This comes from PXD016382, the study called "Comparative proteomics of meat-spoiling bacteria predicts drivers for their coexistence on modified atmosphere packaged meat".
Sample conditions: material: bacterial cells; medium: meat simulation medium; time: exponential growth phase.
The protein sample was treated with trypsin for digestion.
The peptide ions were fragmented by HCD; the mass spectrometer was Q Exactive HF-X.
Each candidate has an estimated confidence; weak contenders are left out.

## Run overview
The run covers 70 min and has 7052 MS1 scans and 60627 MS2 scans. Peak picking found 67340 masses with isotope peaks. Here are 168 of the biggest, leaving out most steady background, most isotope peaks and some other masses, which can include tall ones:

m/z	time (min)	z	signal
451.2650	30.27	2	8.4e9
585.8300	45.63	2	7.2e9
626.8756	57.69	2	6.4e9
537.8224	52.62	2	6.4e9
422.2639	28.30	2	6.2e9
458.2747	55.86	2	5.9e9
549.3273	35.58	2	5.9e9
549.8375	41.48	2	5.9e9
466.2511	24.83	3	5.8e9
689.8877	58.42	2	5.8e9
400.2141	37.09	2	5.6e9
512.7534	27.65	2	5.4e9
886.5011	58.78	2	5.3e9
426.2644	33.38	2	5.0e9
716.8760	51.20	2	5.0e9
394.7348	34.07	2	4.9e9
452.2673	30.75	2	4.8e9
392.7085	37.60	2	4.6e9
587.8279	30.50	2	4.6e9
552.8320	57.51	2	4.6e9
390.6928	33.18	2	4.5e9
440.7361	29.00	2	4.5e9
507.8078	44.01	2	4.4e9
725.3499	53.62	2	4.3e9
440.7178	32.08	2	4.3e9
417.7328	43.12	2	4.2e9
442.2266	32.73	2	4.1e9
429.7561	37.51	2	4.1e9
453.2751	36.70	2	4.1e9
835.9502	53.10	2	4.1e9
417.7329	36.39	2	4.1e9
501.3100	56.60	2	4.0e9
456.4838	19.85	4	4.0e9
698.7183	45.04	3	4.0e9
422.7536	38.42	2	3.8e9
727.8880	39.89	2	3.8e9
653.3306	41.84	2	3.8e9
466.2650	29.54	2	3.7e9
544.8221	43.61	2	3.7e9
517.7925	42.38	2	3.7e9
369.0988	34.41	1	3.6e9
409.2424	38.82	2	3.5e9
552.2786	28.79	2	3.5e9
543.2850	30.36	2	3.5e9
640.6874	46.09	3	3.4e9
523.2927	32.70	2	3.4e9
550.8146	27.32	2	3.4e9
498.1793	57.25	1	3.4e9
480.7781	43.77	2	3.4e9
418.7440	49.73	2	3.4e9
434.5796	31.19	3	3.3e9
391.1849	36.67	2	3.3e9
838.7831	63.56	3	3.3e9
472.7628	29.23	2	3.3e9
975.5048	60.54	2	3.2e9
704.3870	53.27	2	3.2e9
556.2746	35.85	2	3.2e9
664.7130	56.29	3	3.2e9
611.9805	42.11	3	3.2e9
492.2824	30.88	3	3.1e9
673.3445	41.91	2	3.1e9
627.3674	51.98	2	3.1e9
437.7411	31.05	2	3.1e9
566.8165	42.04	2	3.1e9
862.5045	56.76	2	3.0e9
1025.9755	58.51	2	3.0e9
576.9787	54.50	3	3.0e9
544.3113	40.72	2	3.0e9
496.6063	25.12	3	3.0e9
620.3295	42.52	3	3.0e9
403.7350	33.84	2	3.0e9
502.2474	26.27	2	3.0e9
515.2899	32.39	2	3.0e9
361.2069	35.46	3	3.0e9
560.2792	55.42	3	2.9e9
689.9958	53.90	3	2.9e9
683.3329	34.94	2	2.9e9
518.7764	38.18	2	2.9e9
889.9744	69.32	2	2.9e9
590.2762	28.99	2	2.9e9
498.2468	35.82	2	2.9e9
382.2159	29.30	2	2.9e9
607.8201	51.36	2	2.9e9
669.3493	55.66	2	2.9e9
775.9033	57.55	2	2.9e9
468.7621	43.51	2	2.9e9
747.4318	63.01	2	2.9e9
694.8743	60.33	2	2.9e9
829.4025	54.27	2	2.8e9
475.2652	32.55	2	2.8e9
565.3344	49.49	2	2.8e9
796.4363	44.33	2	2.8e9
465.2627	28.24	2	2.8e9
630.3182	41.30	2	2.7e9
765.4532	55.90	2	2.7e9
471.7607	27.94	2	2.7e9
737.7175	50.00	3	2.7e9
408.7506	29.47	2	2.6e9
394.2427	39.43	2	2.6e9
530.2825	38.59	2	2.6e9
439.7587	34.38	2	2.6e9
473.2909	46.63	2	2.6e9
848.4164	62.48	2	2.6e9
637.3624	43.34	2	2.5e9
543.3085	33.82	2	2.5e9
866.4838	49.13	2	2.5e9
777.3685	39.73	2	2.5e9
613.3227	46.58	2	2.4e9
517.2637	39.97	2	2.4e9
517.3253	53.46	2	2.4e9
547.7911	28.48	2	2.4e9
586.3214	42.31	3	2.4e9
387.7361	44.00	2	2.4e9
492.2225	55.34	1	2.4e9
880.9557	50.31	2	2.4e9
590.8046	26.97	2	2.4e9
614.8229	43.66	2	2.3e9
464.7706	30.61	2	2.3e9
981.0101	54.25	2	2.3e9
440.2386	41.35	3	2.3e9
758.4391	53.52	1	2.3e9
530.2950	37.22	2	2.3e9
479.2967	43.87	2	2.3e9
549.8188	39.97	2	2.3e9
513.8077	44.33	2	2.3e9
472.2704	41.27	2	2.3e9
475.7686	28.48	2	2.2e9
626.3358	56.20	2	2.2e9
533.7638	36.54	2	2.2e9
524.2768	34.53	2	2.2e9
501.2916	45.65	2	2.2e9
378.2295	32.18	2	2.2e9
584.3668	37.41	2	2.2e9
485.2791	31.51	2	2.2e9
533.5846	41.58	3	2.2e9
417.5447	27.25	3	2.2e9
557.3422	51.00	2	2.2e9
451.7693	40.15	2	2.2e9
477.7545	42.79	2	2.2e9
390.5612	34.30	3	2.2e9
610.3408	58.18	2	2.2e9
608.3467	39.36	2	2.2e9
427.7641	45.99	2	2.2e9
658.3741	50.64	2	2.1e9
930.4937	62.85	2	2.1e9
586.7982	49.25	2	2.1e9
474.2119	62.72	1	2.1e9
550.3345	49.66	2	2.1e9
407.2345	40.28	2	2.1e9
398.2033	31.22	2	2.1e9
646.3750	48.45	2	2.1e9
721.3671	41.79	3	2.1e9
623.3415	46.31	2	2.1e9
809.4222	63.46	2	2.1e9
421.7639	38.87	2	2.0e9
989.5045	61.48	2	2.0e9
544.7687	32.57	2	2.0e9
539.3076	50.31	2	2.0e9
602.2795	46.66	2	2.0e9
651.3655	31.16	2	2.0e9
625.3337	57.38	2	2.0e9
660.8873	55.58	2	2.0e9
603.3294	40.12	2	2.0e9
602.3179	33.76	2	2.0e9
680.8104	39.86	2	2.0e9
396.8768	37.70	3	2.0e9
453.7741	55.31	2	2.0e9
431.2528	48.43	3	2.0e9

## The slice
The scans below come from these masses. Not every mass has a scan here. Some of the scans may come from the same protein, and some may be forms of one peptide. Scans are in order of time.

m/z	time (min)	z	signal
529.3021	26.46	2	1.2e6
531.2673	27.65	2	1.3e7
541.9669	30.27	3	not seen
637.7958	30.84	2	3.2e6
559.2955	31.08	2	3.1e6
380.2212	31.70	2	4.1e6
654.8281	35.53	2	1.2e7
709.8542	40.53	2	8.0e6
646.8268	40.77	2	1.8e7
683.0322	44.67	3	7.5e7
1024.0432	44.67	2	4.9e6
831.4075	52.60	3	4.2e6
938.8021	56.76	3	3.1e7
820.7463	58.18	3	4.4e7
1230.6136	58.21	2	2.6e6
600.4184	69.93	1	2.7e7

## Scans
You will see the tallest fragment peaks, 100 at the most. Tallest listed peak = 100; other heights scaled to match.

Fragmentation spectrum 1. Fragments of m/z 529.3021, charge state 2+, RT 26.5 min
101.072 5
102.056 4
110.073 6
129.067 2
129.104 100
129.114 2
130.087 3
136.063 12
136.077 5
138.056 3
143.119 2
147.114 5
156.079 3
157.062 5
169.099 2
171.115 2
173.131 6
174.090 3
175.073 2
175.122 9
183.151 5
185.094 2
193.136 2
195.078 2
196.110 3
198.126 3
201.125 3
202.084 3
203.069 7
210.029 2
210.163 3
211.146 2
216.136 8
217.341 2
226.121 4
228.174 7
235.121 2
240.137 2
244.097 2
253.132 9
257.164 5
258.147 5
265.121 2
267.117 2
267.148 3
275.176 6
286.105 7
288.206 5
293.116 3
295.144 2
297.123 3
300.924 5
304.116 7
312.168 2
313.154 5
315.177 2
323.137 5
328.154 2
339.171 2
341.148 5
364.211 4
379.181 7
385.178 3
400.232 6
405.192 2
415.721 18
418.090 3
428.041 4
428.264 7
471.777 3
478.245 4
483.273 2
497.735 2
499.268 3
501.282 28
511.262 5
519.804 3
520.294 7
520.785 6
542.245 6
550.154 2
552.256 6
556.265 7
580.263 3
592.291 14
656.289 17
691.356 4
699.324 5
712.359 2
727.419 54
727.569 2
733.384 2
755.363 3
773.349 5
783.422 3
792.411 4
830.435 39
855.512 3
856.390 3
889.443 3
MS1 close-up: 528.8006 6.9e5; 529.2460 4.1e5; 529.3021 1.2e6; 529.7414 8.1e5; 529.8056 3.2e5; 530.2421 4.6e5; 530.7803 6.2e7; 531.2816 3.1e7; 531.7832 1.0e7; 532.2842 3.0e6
Matched peaks: 147.114 = y1; 275.176 = y2; 733.384 = y6; 830.435 = y7; 415.721 = y7++; 228.174 = b2; 783.422 = b7; 129.104 = y1-H2O; 130.087 = y1-NH3; 257.164 = y2-H2O; 258.147 = y2-NH3; 210.163 = b2-H2O; 211.146 = b2-NH3; 520.294 = p-H2O++; 520.785 = p-NH3++; 101.072 = immonium Q; 102.056 = immonium E
Potential peptides:
1. KVPTEIDQK	fairly high
Protein: 16S rRNA (cytosine(967)-C(5))-methyltransferase (rsmB, A0AB35FYH1)
Probably co-isolated: SDTVNYGM(+15.99)R [z=2] - 175.122 = y1; 203.069 = b2; 304.116 = b3; 379.181 = y3; 542.245 = y4; 656.289 = y5; 755.363 = y6

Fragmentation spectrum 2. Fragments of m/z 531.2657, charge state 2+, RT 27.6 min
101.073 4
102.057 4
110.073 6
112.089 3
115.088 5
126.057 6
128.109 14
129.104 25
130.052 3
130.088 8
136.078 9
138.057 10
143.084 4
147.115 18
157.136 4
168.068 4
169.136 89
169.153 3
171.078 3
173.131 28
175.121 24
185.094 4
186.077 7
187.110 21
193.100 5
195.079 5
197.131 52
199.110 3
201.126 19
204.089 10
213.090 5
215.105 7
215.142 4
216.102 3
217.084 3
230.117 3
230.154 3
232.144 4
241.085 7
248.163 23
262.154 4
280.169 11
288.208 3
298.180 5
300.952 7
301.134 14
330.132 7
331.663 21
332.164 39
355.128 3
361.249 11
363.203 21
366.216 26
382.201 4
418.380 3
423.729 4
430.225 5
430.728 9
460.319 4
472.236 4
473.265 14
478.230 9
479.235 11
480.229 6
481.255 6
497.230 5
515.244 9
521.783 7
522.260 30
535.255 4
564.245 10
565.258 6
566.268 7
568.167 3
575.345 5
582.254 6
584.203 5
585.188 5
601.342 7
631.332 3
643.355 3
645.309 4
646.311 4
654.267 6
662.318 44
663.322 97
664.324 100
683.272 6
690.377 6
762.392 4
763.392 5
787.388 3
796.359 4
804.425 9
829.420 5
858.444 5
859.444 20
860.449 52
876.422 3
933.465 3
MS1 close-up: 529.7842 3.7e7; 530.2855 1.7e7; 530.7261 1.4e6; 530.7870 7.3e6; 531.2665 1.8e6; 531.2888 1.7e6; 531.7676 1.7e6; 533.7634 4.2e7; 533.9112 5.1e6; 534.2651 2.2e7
Matched peaks: 147.115 = y1; 248.163 = y2; 361.249 = y3; 460.319 = y4; 575.345 = y5; 690.377 = y6; 804.425 = y7; 933.465 = y8; 129.104 = y1-H2O; 130.088 = y1-NH3; 230.154 = y2-H2O; 787.388 = y7-NH3; 241.085 = b2-NH3; 355.128 = b3-NH3; 584.203 = b5-H2O; 585.188 = b5-NH3; 683.272 = b6-H2O; 796.359 = b7-H2O; 101.073 = a1; 230.117 = a2; 522.260 = p-H2O++; 102.057 = immonium E
Potential peptides:
1. QENDDVITK	fairly high
Protein: 16S rRNA (cytosine(967)-C(5))-methyltransferase (rsmB, A0AB35FYH1)

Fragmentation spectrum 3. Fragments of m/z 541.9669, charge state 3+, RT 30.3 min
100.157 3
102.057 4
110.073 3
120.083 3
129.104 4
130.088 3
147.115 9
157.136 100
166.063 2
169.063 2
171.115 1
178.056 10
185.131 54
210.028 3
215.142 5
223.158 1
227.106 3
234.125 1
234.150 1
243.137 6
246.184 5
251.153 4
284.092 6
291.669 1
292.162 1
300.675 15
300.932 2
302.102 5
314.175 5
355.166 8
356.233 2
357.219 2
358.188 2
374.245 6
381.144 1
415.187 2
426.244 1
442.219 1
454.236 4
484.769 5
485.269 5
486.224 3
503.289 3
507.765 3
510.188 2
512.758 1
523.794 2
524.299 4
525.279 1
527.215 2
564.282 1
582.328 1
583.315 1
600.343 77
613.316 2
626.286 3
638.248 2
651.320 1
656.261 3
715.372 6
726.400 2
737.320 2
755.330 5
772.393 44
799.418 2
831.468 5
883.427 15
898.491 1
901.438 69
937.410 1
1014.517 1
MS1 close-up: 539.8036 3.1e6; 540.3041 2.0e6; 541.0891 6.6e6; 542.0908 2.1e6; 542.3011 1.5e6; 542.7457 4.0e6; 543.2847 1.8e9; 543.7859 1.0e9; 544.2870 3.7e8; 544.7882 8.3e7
Matched peaks: 147.115 = y1; 234.150 = y2; 799.418 = y9; 898.491 = y10; 171.115 = b2; 613.316 = b6; 726.400 = b7; 485.269 = b10++; 129.104 = y1-H2O; 130.088 = y1-NH3; 110.073 = immonium H
Potential peptides:
1. VAAHAYIVSGGHVAGSK	fairly high
Protein: 16S rRNA (cytosine(967)-C(5))-methyltransferase (rsmB, A0AB35FYH1)

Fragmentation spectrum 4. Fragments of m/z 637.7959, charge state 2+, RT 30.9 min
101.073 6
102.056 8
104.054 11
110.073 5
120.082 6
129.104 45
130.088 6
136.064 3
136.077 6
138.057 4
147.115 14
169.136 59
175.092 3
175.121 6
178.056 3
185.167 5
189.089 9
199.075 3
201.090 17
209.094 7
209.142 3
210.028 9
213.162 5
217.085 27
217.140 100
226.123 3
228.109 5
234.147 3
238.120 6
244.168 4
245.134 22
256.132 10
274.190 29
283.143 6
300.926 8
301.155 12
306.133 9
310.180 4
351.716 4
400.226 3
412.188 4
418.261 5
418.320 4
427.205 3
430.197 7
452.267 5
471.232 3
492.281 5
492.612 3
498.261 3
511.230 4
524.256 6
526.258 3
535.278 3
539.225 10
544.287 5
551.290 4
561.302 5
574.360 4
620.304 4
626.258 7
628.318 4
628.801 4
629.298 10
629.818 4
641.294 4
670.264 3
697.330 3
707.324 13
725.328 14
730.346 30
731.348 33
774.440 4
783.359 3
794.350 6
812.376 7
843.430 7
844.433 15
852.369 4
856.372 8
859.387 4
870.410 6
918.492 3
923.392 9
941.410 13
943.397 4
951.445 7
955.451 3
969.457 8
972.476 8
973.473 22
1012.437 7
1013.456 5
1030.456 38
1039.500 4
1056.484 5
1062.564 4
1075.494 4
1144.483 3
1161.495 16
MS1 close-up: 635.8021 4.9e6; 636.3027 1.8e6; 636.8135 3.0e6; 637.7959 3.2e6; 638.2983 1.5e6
Matched peaks: 306.133 = y3; 629.298 = y6; 730.346 = y7; 859.387 = y8; 430.197 = y8++; 1030.456 = y10; 1161.495 = y11; 245.134 = b2; 783.359 = b7; 969.457 = b9; 1056.484 = b10; 201.090 = y2-H2O; 1012.437 = y10-H2O; 1144.483 = y11-NH3; 852.369 = b8-H2O; 951.445 = b9-H2O; 217.140 = a2; 102.056 = immonium E; 104.054 = immonium M; 110.073 = immonium H
Potential peptides:
1. IMGNETHSVSEA	high
Protein: MFS transporter (KII88_03300, A0AB35FYY6)

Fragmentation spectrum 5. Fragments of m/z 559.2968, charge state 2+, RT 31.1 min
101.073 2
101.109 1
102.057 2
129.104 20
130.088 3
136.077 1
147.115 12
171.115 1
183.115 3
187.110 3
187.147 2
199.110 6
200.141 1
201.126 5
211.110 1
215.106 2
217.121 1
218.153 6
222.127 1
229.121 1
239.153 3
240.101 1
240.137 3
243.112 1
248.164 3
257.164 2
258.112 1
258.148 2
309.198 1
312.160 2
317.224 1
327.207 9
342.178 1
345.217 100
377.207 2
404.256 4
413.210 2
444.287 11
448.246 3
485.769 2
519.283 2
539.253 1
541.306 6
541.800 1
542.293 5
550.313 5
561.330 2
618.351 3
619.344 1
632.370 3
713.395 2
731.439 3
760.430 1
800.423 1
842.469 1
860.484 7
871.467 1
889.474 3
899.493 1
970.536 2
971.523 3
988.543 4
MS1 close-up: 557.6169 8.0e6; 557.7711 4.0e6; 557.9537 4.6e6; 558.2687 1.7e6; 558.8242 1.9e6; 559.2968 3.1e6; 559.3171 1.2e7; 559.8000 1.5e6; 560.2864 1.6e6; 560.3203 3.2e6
Matched peaks: 147.115 = y1; 377.207 = y3; 448.246 = y4; 561.330 = y5; 632.370 = y6; 760.430 = y7; 889.474 = y8; 988.543 = y9; 229.121 = b2; 129.104 = y1-H2O; 130.088 = y1-NH3; 258.148 = y2-H2O; 871.467 = y8-H2O; 970.536 = y9-H2O; 971.523 = y9-NH3; 485.769 = y9-H2O++; 211.110 = b2-H2O; 539.253 = b5-H2O; 102.057 = a1; 201.126 = a2; 101.073 = immonium Q; 101.109 = immonium K
Potential peptides:
1. EVEQALATEK	high
Protein: 16S rRNA (cytosine(967)-C(5))-methyltransferase (rsmB, A0AB35FYH1)

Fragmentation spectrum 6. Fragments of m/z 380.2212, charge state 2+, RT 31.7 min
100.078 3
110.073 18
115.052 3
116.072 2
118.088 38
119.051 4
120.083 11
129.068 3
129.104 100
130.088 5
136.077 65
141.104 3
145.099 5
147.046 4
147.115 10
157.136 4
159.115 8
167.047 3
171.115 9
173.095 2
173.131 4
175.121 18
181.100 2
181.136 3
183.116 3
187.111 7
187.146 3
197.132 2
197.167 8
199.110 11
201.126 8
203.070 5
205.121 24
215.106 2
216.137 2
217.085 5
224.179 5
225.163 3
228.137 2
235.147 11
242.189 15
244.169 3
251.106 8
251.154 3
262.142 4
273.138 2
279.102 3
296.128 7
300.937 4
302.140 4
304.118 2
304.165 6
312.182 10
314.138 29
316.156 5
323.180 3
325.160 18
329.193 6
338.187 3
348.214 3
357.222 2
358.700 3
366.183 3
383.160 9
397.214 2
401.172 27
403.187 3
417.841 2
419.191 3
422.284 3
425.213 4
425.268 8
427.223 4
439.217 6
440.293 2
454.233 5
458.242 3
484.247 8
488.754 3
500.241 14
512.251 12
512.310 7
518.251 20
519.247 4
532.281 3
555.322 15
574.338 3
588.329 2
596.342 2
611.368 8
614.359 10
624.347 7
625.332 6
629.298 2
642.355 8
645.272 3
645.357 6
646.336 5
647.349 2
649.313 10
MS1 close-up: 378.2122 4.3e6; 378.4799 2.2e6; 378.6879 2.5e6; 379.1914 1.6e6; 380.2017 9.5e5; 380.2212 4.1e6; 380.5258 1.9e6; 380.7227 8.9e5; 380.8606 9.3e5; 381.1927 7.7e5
Matched peaks: 118.088 = y1; 205.121 = y2; 518.251 = y5; 242.189 = b2; 440.293 = b4; 555.322 = b5; 642.355 = b6; 100.078 = y1-H2O; 187.111 = y2-H2O; 302.140 = y3-H2O; 403.187 = y4-H2O; 500.241 = y5-H2O; 224.179 = b2-H2O; 225.163 = b2-NH3; 422.284 = b4-H2O; 624.347 = b6-H2O; 625.332 = b6-NH3; 614.359 = a6; 296.128 = int(PTD-H2O); 304.118 = int(TDS); 314.138 = int(PTD); 401.172 = int(PTDS); 427.223 = int(IPTD)
Potential peptides:
1. KIPTDSV	high
Protein: 16S rRNA (cytosine(967)-C(5))-methyltransferase (rsmB, A0AB35FYH1)

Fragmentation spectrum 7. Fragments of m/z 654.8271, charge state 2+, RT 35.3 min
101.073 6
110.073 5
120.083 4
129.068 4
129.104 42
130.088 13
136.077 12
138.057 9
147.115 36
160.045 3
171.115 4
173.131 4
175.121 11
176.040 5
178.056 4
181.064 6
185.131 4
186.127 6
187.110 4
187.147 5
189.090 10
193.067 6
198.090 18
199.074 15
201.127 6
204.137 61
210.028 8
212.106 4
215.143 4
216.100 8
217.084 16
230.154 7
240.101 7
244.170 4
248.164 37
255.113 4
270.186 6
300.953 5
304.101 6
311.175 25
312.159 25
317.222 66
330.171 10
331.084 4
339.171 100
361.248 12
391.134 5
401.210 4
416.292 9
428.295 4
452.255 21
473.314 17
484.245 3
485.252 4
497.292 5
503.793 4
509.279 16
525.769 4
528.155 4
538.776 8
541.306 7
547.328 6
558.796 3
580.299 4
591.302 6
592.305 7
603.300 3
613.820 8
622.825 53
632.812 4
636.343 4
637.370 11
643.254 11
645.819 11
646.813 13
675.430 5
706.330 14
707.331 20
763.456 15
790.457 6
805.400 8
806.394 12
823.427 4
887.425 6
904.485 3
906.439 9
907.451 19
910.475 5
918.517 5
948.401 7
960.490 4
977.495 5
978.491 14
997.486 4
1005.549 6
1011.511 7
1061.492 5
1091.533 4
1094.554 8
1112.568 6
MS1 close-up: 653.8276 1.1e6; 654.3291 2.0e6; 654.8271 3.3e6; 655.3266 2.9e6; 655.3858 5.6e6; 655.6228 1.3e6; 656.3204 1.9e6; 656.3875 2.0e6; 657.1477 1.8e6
Matched peaks: 147.115 = y1; 248.164 = y2; 361.248 = y3; 547.328 = y4; 675.430 = y5; 790.457 = y6; 918.517 = y7; 1005.549 = y8; 176.040 = b1; 304.101 = b2; 391.134 = b3; 948.401 = b7; 1061.492 = b8; 129.104 = y1-H2O; 130.088 = y1-NH3; 230.154 = y2-H2O; 558.796 = y9-NH3++; 240.101 = b2-CH4SO; 997.486 = b8-CH4SO; 622.825 = p-CH4SO++; 645.819 = p-H2O++; 101.073 = immonium Q
Potential peptides:
1. (+27.99)-M(+15.99)QSQDKWITK	fairly high
Protein: MFS transporter (KII88_03300, A0AB35FYY6)

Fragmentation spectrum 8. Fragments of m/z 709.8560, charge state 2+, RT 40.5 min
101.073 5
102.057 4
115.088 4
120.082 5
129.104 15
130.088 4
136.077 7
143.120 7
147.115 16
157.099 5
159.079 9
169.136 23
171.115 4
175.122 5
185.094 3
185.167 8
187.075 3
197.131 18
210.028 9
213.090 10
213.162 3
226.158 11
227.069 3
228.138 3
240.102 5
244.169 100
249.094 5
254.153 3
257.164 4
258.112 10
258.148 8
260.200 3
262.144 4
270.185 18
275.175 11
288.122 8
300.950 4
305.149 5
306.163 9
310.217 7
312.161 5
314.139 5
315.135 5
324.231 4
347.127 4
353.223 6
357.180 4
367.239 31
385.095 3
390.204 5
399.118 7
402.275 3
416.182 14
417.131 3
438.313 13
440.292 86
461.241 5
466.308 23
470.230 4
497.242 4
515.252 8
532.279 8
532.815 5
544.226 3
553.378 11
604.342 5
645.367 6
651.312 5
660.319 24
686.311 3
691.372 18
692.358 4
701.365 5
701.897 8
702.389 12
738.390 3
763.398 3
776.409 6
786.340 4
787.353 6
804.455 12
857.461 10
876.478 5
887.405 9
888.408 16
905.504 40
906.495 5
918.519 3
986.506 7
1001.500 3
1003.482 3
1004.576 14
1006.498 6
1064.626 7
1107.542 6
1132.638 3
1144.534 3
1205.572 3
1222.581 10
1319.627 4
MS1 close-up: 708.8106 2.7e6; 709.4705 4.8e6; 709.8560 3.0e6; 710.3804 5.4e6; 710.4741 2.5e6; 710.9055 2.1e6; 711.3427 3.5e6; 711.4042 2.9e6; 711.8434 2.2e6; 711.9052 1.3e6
Matched peaks: 147.115 = y1; 275.175 = y2; 390.204 = y3; 461.241 = y4; 532.279 = y5; 645.367 = y6; 776.409 = y7; 1006.498 = y9; 1107.542 = y10; 1222.581 = y11; 1319.627 = y12; 660.319 = y12++; 197.131 = b2; 312.161 = b3; 1144.534 = b11; 129.104 = y1-H2O; 130.088 = y1-NH3; 257.164 = y2-H2O; 258.148 = y2-NH3; 515.252 = y5-NH3; 651.312 = y12-H2O++; 169.136 = a2; 258.112 = int(AAD); 314.139 = int(PDT); 315.135 = int(ADQ); 101.073 = immonium Q; 102.057 = immonium E
Potential peptides:
1. VPDTTEMLAADQK	high
Protein: MFS transporter (KII88_03300, A0AB35FYY6)

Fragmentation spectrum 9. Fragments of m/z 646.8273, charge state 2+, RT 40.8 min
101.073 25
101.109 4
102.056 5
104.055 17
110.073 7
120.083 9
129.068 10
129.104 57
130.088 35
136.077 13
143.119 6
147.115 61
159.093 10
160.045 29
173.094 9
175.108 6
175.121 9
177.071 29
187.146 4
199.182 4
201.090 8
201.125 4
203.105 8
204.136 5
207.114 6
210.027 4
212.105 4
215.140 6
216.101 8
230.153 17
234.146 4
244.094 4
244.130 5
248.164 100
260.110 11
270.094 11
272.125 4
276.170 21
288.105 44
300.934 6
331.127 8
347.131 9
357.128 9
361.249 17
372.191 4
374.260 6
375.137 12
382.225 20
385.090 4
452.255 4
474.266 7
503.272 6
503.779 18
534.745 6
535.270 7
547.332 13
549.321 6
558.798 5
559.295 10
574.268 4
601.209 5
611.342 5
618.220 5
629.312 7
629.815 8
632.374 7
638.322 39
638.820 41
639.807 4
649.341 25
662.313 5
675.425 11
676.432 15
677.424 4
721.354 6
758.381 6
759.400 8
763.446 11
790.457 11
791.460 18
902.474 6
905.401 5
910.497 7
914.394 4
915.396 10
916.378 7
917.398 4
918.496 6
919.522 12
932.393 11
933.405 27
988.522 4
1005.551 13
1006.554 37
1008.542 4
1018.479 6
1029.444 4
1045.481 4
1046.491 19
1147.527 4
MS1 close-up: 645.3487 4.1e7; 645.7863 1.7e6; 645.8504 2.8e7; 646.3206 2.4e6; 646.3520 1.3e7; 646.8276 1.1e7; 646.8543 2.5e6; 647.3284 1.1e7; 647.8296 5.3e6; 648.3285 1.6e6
Against scan 7, the neutral mass is about 16.00 Da lighter. Recurring here: that scan's y1, y2, y3, y4, y5, y6 and y8. Moved by the same mass: scan 7's b1 to 160.045, b2 to 288.105, b3 to 375.137, b7 to 932.393, b8 to 1045.481.
Matched peaks: 147.115 = y1; 248.164 = y2; 361.249 = y3; 547.332 = y4; 675.425 = y5; 790.457 = y6; 1005.551 = y8; 503.272 = y8++; 160.045 = b1; 288.105 = b2; 375.137 = b3; 618.220 = b5; 932.393 = b7; 1045.481 = b8; 129.104 = y1-H2O; 130.088 = y1-NH3; 230.153 = y2-H2O; 988.522 = y8-NH3; 558.798 = y9-NH3++; 270.094 = b2-H2O; 357.128 = b3-H2O; 601.209 = b5-NH3; 914.394 = b7-H2O; 260.110 = a2; 638.322 = p-NH3++; 331.127 = int(SQD); 372.191 = int(QDK); 101.073 = immonium Q; 101.109 = immonium K; 104.055 = immonium M; 159.093 = immonium W; 638.820 = p-NH3++ 13C
Potential peptides:
1. (+27.99)-MQSQDKWITK	fairly high
Protein: MFS transporter (KII88_03300, A0AB35FYY6)

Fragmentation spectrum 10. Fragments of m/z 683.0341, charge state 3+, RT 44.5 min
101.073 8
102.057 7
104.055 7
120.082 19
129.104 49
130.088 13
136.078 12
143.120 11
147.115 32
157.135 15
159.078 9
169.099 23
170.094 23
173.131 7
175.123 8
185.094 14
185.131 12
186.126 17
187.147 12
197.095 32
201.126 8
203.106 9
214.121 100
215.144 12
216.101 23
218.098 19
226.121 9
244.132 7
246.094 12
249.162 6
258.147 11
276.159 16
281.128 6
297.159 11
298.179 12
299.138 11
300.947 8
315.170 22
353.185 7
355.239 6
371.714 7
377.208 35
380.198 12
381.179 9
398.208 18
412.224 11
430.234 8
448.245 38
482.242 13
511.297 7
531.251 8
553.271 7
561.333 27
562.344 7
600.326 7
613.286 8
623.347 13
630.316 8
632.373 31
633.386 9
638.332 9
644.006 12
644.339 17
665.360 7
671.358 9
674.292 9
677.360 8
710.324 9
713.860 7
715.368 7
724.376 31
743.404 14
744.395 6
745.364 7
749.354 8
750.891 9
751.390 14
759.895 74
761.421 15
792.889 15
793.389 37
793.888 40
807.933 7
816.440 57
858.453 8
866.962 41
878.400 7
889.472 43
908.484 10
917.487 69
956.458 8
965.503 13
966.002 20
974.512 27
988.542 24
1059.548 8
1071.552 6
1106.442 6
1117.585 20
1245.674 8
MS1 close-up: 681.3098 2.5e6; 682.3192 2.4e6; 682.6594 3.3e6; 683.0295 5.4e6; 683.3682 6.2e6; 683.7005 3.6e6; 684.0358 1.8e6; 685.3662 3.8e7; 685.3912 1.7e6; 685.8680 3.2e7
Relative to scan 5, the neutral mass is about 929.50 Da heavier. Recurring here: scan 5's y1, y3, y4, y5, y6, y8 and y9.
Matched peaks: 147.115 = y1; 276.159 = y2; 377.208 = y3; 448.245 = y4; 561.333 = y5; 632.373 = y6; 889.472 = y8; 988.542 = y9; 1117.585 = y10; 1245.674 = y11; 623.347 = y11++; 724.376 = y13++; 759.895 = y14++; 816.440 = y15++; 866.962 = y16++; 917.487 = y17++; 974.512 = y18++; 214.121 = b2; 315.170 = b3; 1059.548 = b10; 644.339 = b12++; 129.104 = y1-H2O; 130.088 = y1-NH3; 258.147 = y2-H2O; 430.234 = y4-H2O; 743.404 = y7-NH3; 371.714 = y7-H2O++; 715.368 = y13-H2O++; 750.891 = y14-H2O++; 751.390 = y14-NH3++; 858.453 = y16-NH3++; 908.484 = y17-H2O++; 965.503 = y18-H2O++; 966.002 = y18-NH3++; 197.095 = b2-NH3; 297.159 = b3-H2O; 398.208 = b4-H2O; 511.297 = b5-H2O; 186.126 = a2; 677.360 = p-NH3+++; 157.135 = int(LA-CO); 159.078 = int(AS); 185.094 = int(TT-H2O); 185.131 = int(LA); 187.147 = int(TL-CO); 203.106 = int(TT); 215.144 = int(TL); 216.101 = int(NT); 244.132 = int(DK); 101.073 = immonium Q; 102.057 = immonium E
Potential peptides:
1. VNTTLASDKEVEQALATEK	high
Protein: 16S rRNA (cytosine(967)-C(5))-methyltransferase (rsmB, A0AB35FYH1)

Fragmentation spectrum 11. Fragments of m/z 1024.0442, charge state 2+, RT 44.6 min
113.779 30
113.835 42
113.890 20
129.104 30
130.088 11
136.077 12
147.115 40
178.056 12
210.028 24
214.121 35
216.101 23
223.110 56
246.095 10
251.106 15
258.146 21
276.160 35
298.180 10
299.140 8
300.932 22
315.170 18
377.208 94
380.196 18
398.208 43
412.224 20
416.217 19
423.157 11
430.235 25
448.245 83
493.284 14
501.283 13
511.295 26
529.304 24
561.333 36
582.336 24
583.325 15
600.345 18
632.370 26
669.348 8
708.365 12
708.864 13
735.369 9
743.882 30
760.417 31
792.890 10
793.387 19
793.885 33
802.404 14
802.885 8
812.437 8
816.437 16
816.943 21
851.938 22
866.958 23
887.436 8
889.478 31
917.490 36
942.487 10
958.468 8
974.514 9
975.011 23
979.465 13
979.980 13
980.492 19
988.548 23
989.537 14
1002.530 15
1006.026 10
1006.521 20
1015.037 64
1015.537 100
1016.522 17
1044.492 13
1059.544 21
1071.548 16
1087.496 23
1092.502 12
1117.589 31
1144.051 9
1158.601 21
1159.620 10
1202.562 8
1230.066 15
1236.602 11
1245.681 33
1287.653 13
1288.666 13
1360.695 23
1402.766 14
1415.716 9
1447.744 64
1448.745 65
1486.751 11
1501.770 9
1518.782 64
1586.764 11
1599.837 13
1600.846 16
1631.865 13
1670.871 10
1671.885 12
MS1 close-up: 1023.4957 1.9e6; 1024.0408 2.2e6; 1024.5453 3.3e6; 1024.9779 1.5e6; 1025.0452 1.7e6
Same neutral mass as scan 10, in a different charge state and at about the same time. Shared peaks include that scan's y8, y9, y10, y11, y15++, y16++, y17++ and y18++.
Matched peaks: 147.115 = y1; 276.160 = y2; 377.208 = y3; 448.245 = y4; 561.333 = y5; 632.370 = y6; 760.417 = y7; 889.478 = y8; 988.548 = y9; 1117.589 = y10; 1245.681 = y11; 1360.695 = y12; 1447.744 = y13; 1518.782 = y14; 1631.865 = y15; 816.437 = y15++; 866.958 = y16++; 917.490 = y17++; 974.514 = y18++; 214.121 = b2; 315.170 = b3; 416.217 = b4; 529.304 = b5; 600.345 = b6; 802.404 = b8; 1059.544 = b10; 1158.601 = b11; 1287.653 = b12; 1415.716 = b13; 708.365 = b13++; 1486.751 = b14; 743.882 = b14++; 1599.837 = b15; 1670.871 = b16; 129.104 = y1-H2O; 130.088 = y1-NH3; 258.146 = y2-H2O; 430.235 = y4-H2O; 1501.770 = y14-NH3; 398.208 = b4-H2O; 511.295 = b5-H2O; 582.336 = b6-H2O; 583.325 = b6-NH3; 735.369 = b14-NH3++; 942.487 = b18-NH3++; 1015.037 = p-H2O++; 1015.537 = p-NH3++; 216.101 = int(NT); 708.864 = b13++ 13C; 816.943 = y15++ 13C; 1288.666 = b12 13C; 1448.745 = y13 13C; 1600.846 = b15 13C; 1671.885 = b16 13C
Potential peptides:
1. VNTTLASDKEVEQALATEK	high
Protein: 16S rRNA (cytosine(967)-C(5))-methyltransferase (rsmB, A0AB35FYH1)

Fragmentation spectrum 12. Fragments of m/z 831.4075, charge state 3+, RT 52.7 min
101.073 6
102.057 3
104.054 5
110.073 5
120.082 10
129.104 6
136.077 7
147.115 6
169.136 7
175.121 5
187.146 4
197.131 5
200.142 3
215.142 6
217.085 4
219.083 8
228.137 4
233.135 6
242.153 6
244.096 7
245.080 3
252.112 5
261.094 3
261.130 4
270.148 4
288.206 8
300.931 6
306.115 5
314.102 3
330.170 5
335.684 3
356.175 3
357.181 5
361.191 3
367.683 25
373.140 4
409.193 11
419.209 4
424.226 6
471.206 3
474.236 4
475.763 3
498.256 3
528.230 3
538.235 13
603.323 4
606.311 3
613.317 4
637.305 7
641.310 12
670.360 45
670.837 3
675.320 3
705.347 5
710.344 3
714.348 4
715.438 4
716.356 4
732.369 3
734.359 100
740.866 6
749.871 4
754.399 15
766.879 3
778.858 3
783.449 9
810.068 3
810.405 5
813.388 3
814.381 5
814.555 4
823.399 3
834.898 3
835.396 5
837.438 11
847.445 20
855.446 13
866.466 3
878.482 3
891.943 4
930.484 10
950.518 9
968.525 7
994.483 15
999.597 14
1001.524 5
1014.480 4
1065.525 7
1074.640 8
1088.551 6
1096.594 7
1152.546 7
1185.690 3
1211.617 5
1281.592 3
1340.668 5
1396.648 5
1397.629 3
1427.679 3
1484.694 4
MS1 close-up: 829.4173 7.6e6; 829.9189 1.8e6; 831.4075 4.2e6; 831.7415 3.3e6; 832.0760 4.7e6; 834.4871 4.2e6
Matched peaks: 175.121 = y1; 409.193 = y3; 538.235 = y4; 637.305 = y5; 734.359 = y6; 367.683 = y6++; 847.445 = y7; 424.226 = y7++; 994.483 = y8; 1065.525 = y9; 1152.546 = y10; 1281.592 = y11; 356.175 = b3; 471.206 = b4; 528.230 = b5; 641.310 = b6; 754.399 = b7; 855.446 = b8; 968.525 = b9; 1096.594 = b10; 1211.617 = b11; 606.311 = b11++; 1340.668 = b12; 670.837 = b12++; 1427.679 = b13; 714.348 = b13++; 749.871 = b14++; 823.399 = b15++; 474.236 = y4-CH4SO; 670.360 = y6-CH4SO; 716.356 = y6-H2O; 335.684 = y6-CH4SO++; 783.449 = y7-CH4SO; 930.484 = y8-CH4SO; 1001.524 = y9-CH4SO; 1088.551 = y10-CH4SO; 837.438 = b8-H2O; 950.518 = b9-H2O; 475.763 = b9-H2O++; 705.347 = b13-H2O++; 740.866 = b14-H2O++; 814.381 = b15-H2O++; 613.317 = a6; 169.136 = int(PV-CO); 187.146 = int(LT-CO); 197.131 = int(PV); 215.142 = int(LT); 217.085 = int(ES); 219.083 = int(AM(+15.99)); 233.135 = int(M(+15.99)L-CO); 242.153 = int(LQ); 244.096 = int(QD); 245.080 = int(DE); 261.130 = int(M(+15.99)L); 306.115 = int(SAM(+15.99)); 357.181 = int(LQD); 373.140 = int(QDE); 101.073 = immonium Q; 102.057 = immonium E; 104.054 = immonium M; 110.073 = immonium H; 120.082 = immonium F
Potential peptides:
1. AFHDGLLTLQDESAM(+15.99)LPVESM(+15.99)R	high
Protein: 16S rRNA (cytosine(967)-C(5))-methyltransferase (rsmB, A0AB35FYH1)

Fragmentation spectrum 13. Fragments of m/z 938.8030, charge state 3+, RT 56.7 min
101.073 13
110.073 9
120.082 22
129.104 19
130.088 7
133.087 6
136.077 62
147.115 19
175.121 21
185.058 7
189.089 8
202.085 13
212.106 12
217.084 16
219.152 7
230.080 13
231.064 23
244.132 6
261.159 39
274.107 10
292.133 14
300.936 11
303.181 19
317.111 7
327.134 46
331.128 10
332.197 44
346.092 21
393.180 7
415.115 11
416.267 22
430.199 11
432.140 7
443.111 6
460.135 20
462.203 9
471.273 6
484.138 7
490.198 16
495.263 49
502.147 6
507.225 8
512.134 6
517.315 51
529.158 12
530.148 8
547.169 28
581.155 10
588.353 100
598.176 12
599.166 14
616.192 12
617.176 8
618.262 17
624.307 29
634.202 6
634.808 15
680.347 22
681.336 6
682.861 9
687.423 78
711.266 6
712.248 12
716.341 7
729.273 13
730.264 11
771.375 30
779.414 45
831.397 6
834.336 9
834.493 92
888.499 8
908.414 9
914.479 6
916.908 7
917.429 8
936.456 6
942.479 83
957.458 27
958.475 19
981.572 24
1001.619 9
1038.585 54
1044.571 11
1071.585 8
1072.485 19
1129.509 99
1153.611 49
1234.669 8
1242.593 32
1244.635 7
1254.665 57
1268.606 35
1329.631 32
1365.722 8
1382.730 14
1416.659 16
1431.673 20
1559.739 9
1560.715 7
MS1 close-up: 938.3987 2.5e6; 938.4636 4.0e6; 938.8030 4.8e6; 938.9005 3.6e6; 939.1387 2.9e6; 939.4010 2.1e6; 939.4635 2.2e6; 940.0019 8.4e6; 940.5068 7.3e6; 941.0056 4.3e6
Matched peaks: 175.121 = y1; 303.181 = y2; 416.267 = y3; 517.315 = y4; 588.353 = y5; 687.423 = y6; 834.493 = y7; 981.572 = y8; 1038.585 = y9; 1153.611 = y10; 1254.665 = y11; 1382.730 = y12; 936.456 = y16++; 217.084 = b2; 331.128 = b3; 430.199 = b4; 680.347 = b6; 779.414 = b7; 942.479 = b8; 1268.606 = b11; 634.808 = b11++; 1431.673 = b12; 716.341 = b12++; 1559.739 = b13; 682.861 = y12-H2O++; 908.414 = b16-NH3++; 189.089 = a2; 914.479 = a8; 202.085 = int(ND-CO); 212.106 = int(PN); 230.080 = int(ND); 274.107 = int(TDG); 292.133 = int(YQ); 327.134 = int(PND); 393.180 = int(YQT); 490.198 = int(YPND); 618.262 = int(PNDYQ); 101.073 = immonium Q; 110.073 = immonium H; 120.082 = immonium F; 136.077 = immonium Y
Potential peptides:
1. SENVLHVYPNDYQTDGFFVATLQR picked at isotope +1	high
Protein: 16S rRNA (cytosine(967)-C(5))-methyltransferase (rsmB, A0AB35FYH1)

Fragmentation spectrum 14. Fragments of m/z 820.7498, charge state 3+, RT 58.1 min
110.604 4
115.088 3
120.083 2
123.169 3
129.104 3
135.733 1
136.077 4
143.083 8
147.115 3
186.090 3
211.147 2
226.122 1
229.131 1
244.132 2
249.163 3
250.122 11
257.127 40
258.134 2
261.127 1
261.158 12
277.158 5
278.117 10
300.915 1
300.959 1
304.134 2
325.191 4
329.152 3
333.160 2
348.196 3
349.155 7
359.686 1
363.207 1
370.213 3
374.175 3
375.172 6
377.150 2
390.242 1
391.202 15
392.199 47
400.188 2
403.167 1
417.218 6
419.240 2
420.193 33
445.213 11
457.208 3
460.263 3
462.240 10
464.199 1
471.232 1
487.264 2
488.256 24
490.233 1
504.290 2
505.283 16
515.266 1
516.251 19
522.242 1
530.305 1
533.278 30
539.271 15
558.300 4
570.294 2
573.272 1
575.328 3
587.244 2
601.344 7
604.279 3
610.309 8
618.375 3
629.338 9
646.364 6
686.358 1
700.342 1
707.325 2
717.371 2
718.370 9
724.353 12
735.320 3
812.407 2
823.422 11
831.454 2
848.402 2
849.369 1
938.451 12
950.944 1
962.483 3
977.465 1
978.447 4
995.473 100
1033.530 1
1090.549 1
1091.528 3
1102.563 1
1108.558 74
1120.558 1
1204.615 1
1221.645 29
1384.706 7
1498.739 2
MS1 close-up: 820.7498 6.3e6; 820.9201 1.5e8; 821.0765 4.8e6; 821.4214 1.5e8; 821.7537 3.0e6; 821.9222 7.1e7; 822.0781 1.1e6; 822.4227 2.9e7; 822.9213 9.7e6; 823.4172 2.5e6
Matched peaks: 522.242 = y4; 718.370 = y6; 359.686 = y6++; 831.454 = y7; 962.483 = y8; 1033.530 = y9; 1120.558 = y10; 1498.739 = b14; 604.279 = y5-NH3; 700.342 = y6-H2O; 1102.563 = y10-H2O; 120.083 = immonium F
Potential peptides:
1. AFHDGLLTLQDESAMLPVESMR	fairly high
Protein: 16S rRNA (cytosine(967)-C(5))-methyltransferase (rsmB, A0AB35FYH1)
Probably co-isolated: AANYLIGDVNAFMNK [z=2] - 143.083 = b2; 147.115 = y1; 257.127 = b3; 261.158 = y2; 392.199 = y3; 420.193 = b4; 533.278 = b5; 539.271 = y4; 610.309 = y5; 646.364 = b6; 724.353 = y6; 823.422 = y7; 938.451 = y8; 995.473 = y9; 1108.558 = y10; 1221.645 = y11; 1384.706 = y12

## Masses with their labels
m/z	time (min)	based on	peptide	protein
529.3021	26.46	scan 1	KVPTEIDQK	rsmB
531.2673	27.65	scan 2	QENDDVITK	rsmB
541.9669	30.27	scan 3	VAAHAYIVSGGHVAGSK	rsmB
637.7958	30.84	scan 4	IMGNETHSVSEA	MFS transporter (A0AB35FYY6)
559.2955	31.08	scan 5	EVEQALATEK	rsmB
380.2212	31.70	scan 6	KIPTDSV	rsmB
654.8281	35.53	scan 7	(+27.99)-M(+15.99)QSQDKWITK	MFS transporter (A0AB35FYY6)
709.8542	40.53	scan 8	VPDTTEMLAADQK	MFS transporter (A0AB35FYY6)
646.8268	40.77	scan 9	(+27.99)-MQSQDKWITK	MFS transporter (A0AB35FYY6)
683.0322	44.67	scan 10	VNTTLASDKEVEQALATEK	rsmB
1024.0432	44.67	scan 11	VNTTLASDKEVEQALATEK	rsmB
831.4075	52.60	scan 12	AFHDGLLTLQDESAM(+15.99)LPVESM(+15.99)R	rsmB
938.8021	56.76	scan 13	SENVLHVYPNDYQTDGFFVATLQR picked at isotope +1	rsmB
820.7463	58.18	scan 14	AFHDGLLTLQDESAMLPVESMR	rsmB
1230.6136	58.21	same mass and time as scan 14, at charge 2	AFHDGLLTLQDESAMLPVESMR	rsmB
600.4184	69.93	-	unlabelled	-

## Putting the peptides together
- Scans 1, 2, 3, 5, 6, 10, 11, 12, 13 and 14: 8 peptides of 16S rRNA (cytosine(967)-C(5))-methyltransferase (rsmB, A0AB35FYH1). These scans cover residues 187-205, 213-251, 318-326, 391-399 and 423-453 of its 453 residues.
- Scans 4, 7, 8 and 9: 3 peptides of MFS transporter (KII88_03300, A0AB35FYY6). These scans cover residues 1-10, 180-192 and 359-370 of its 397 residues.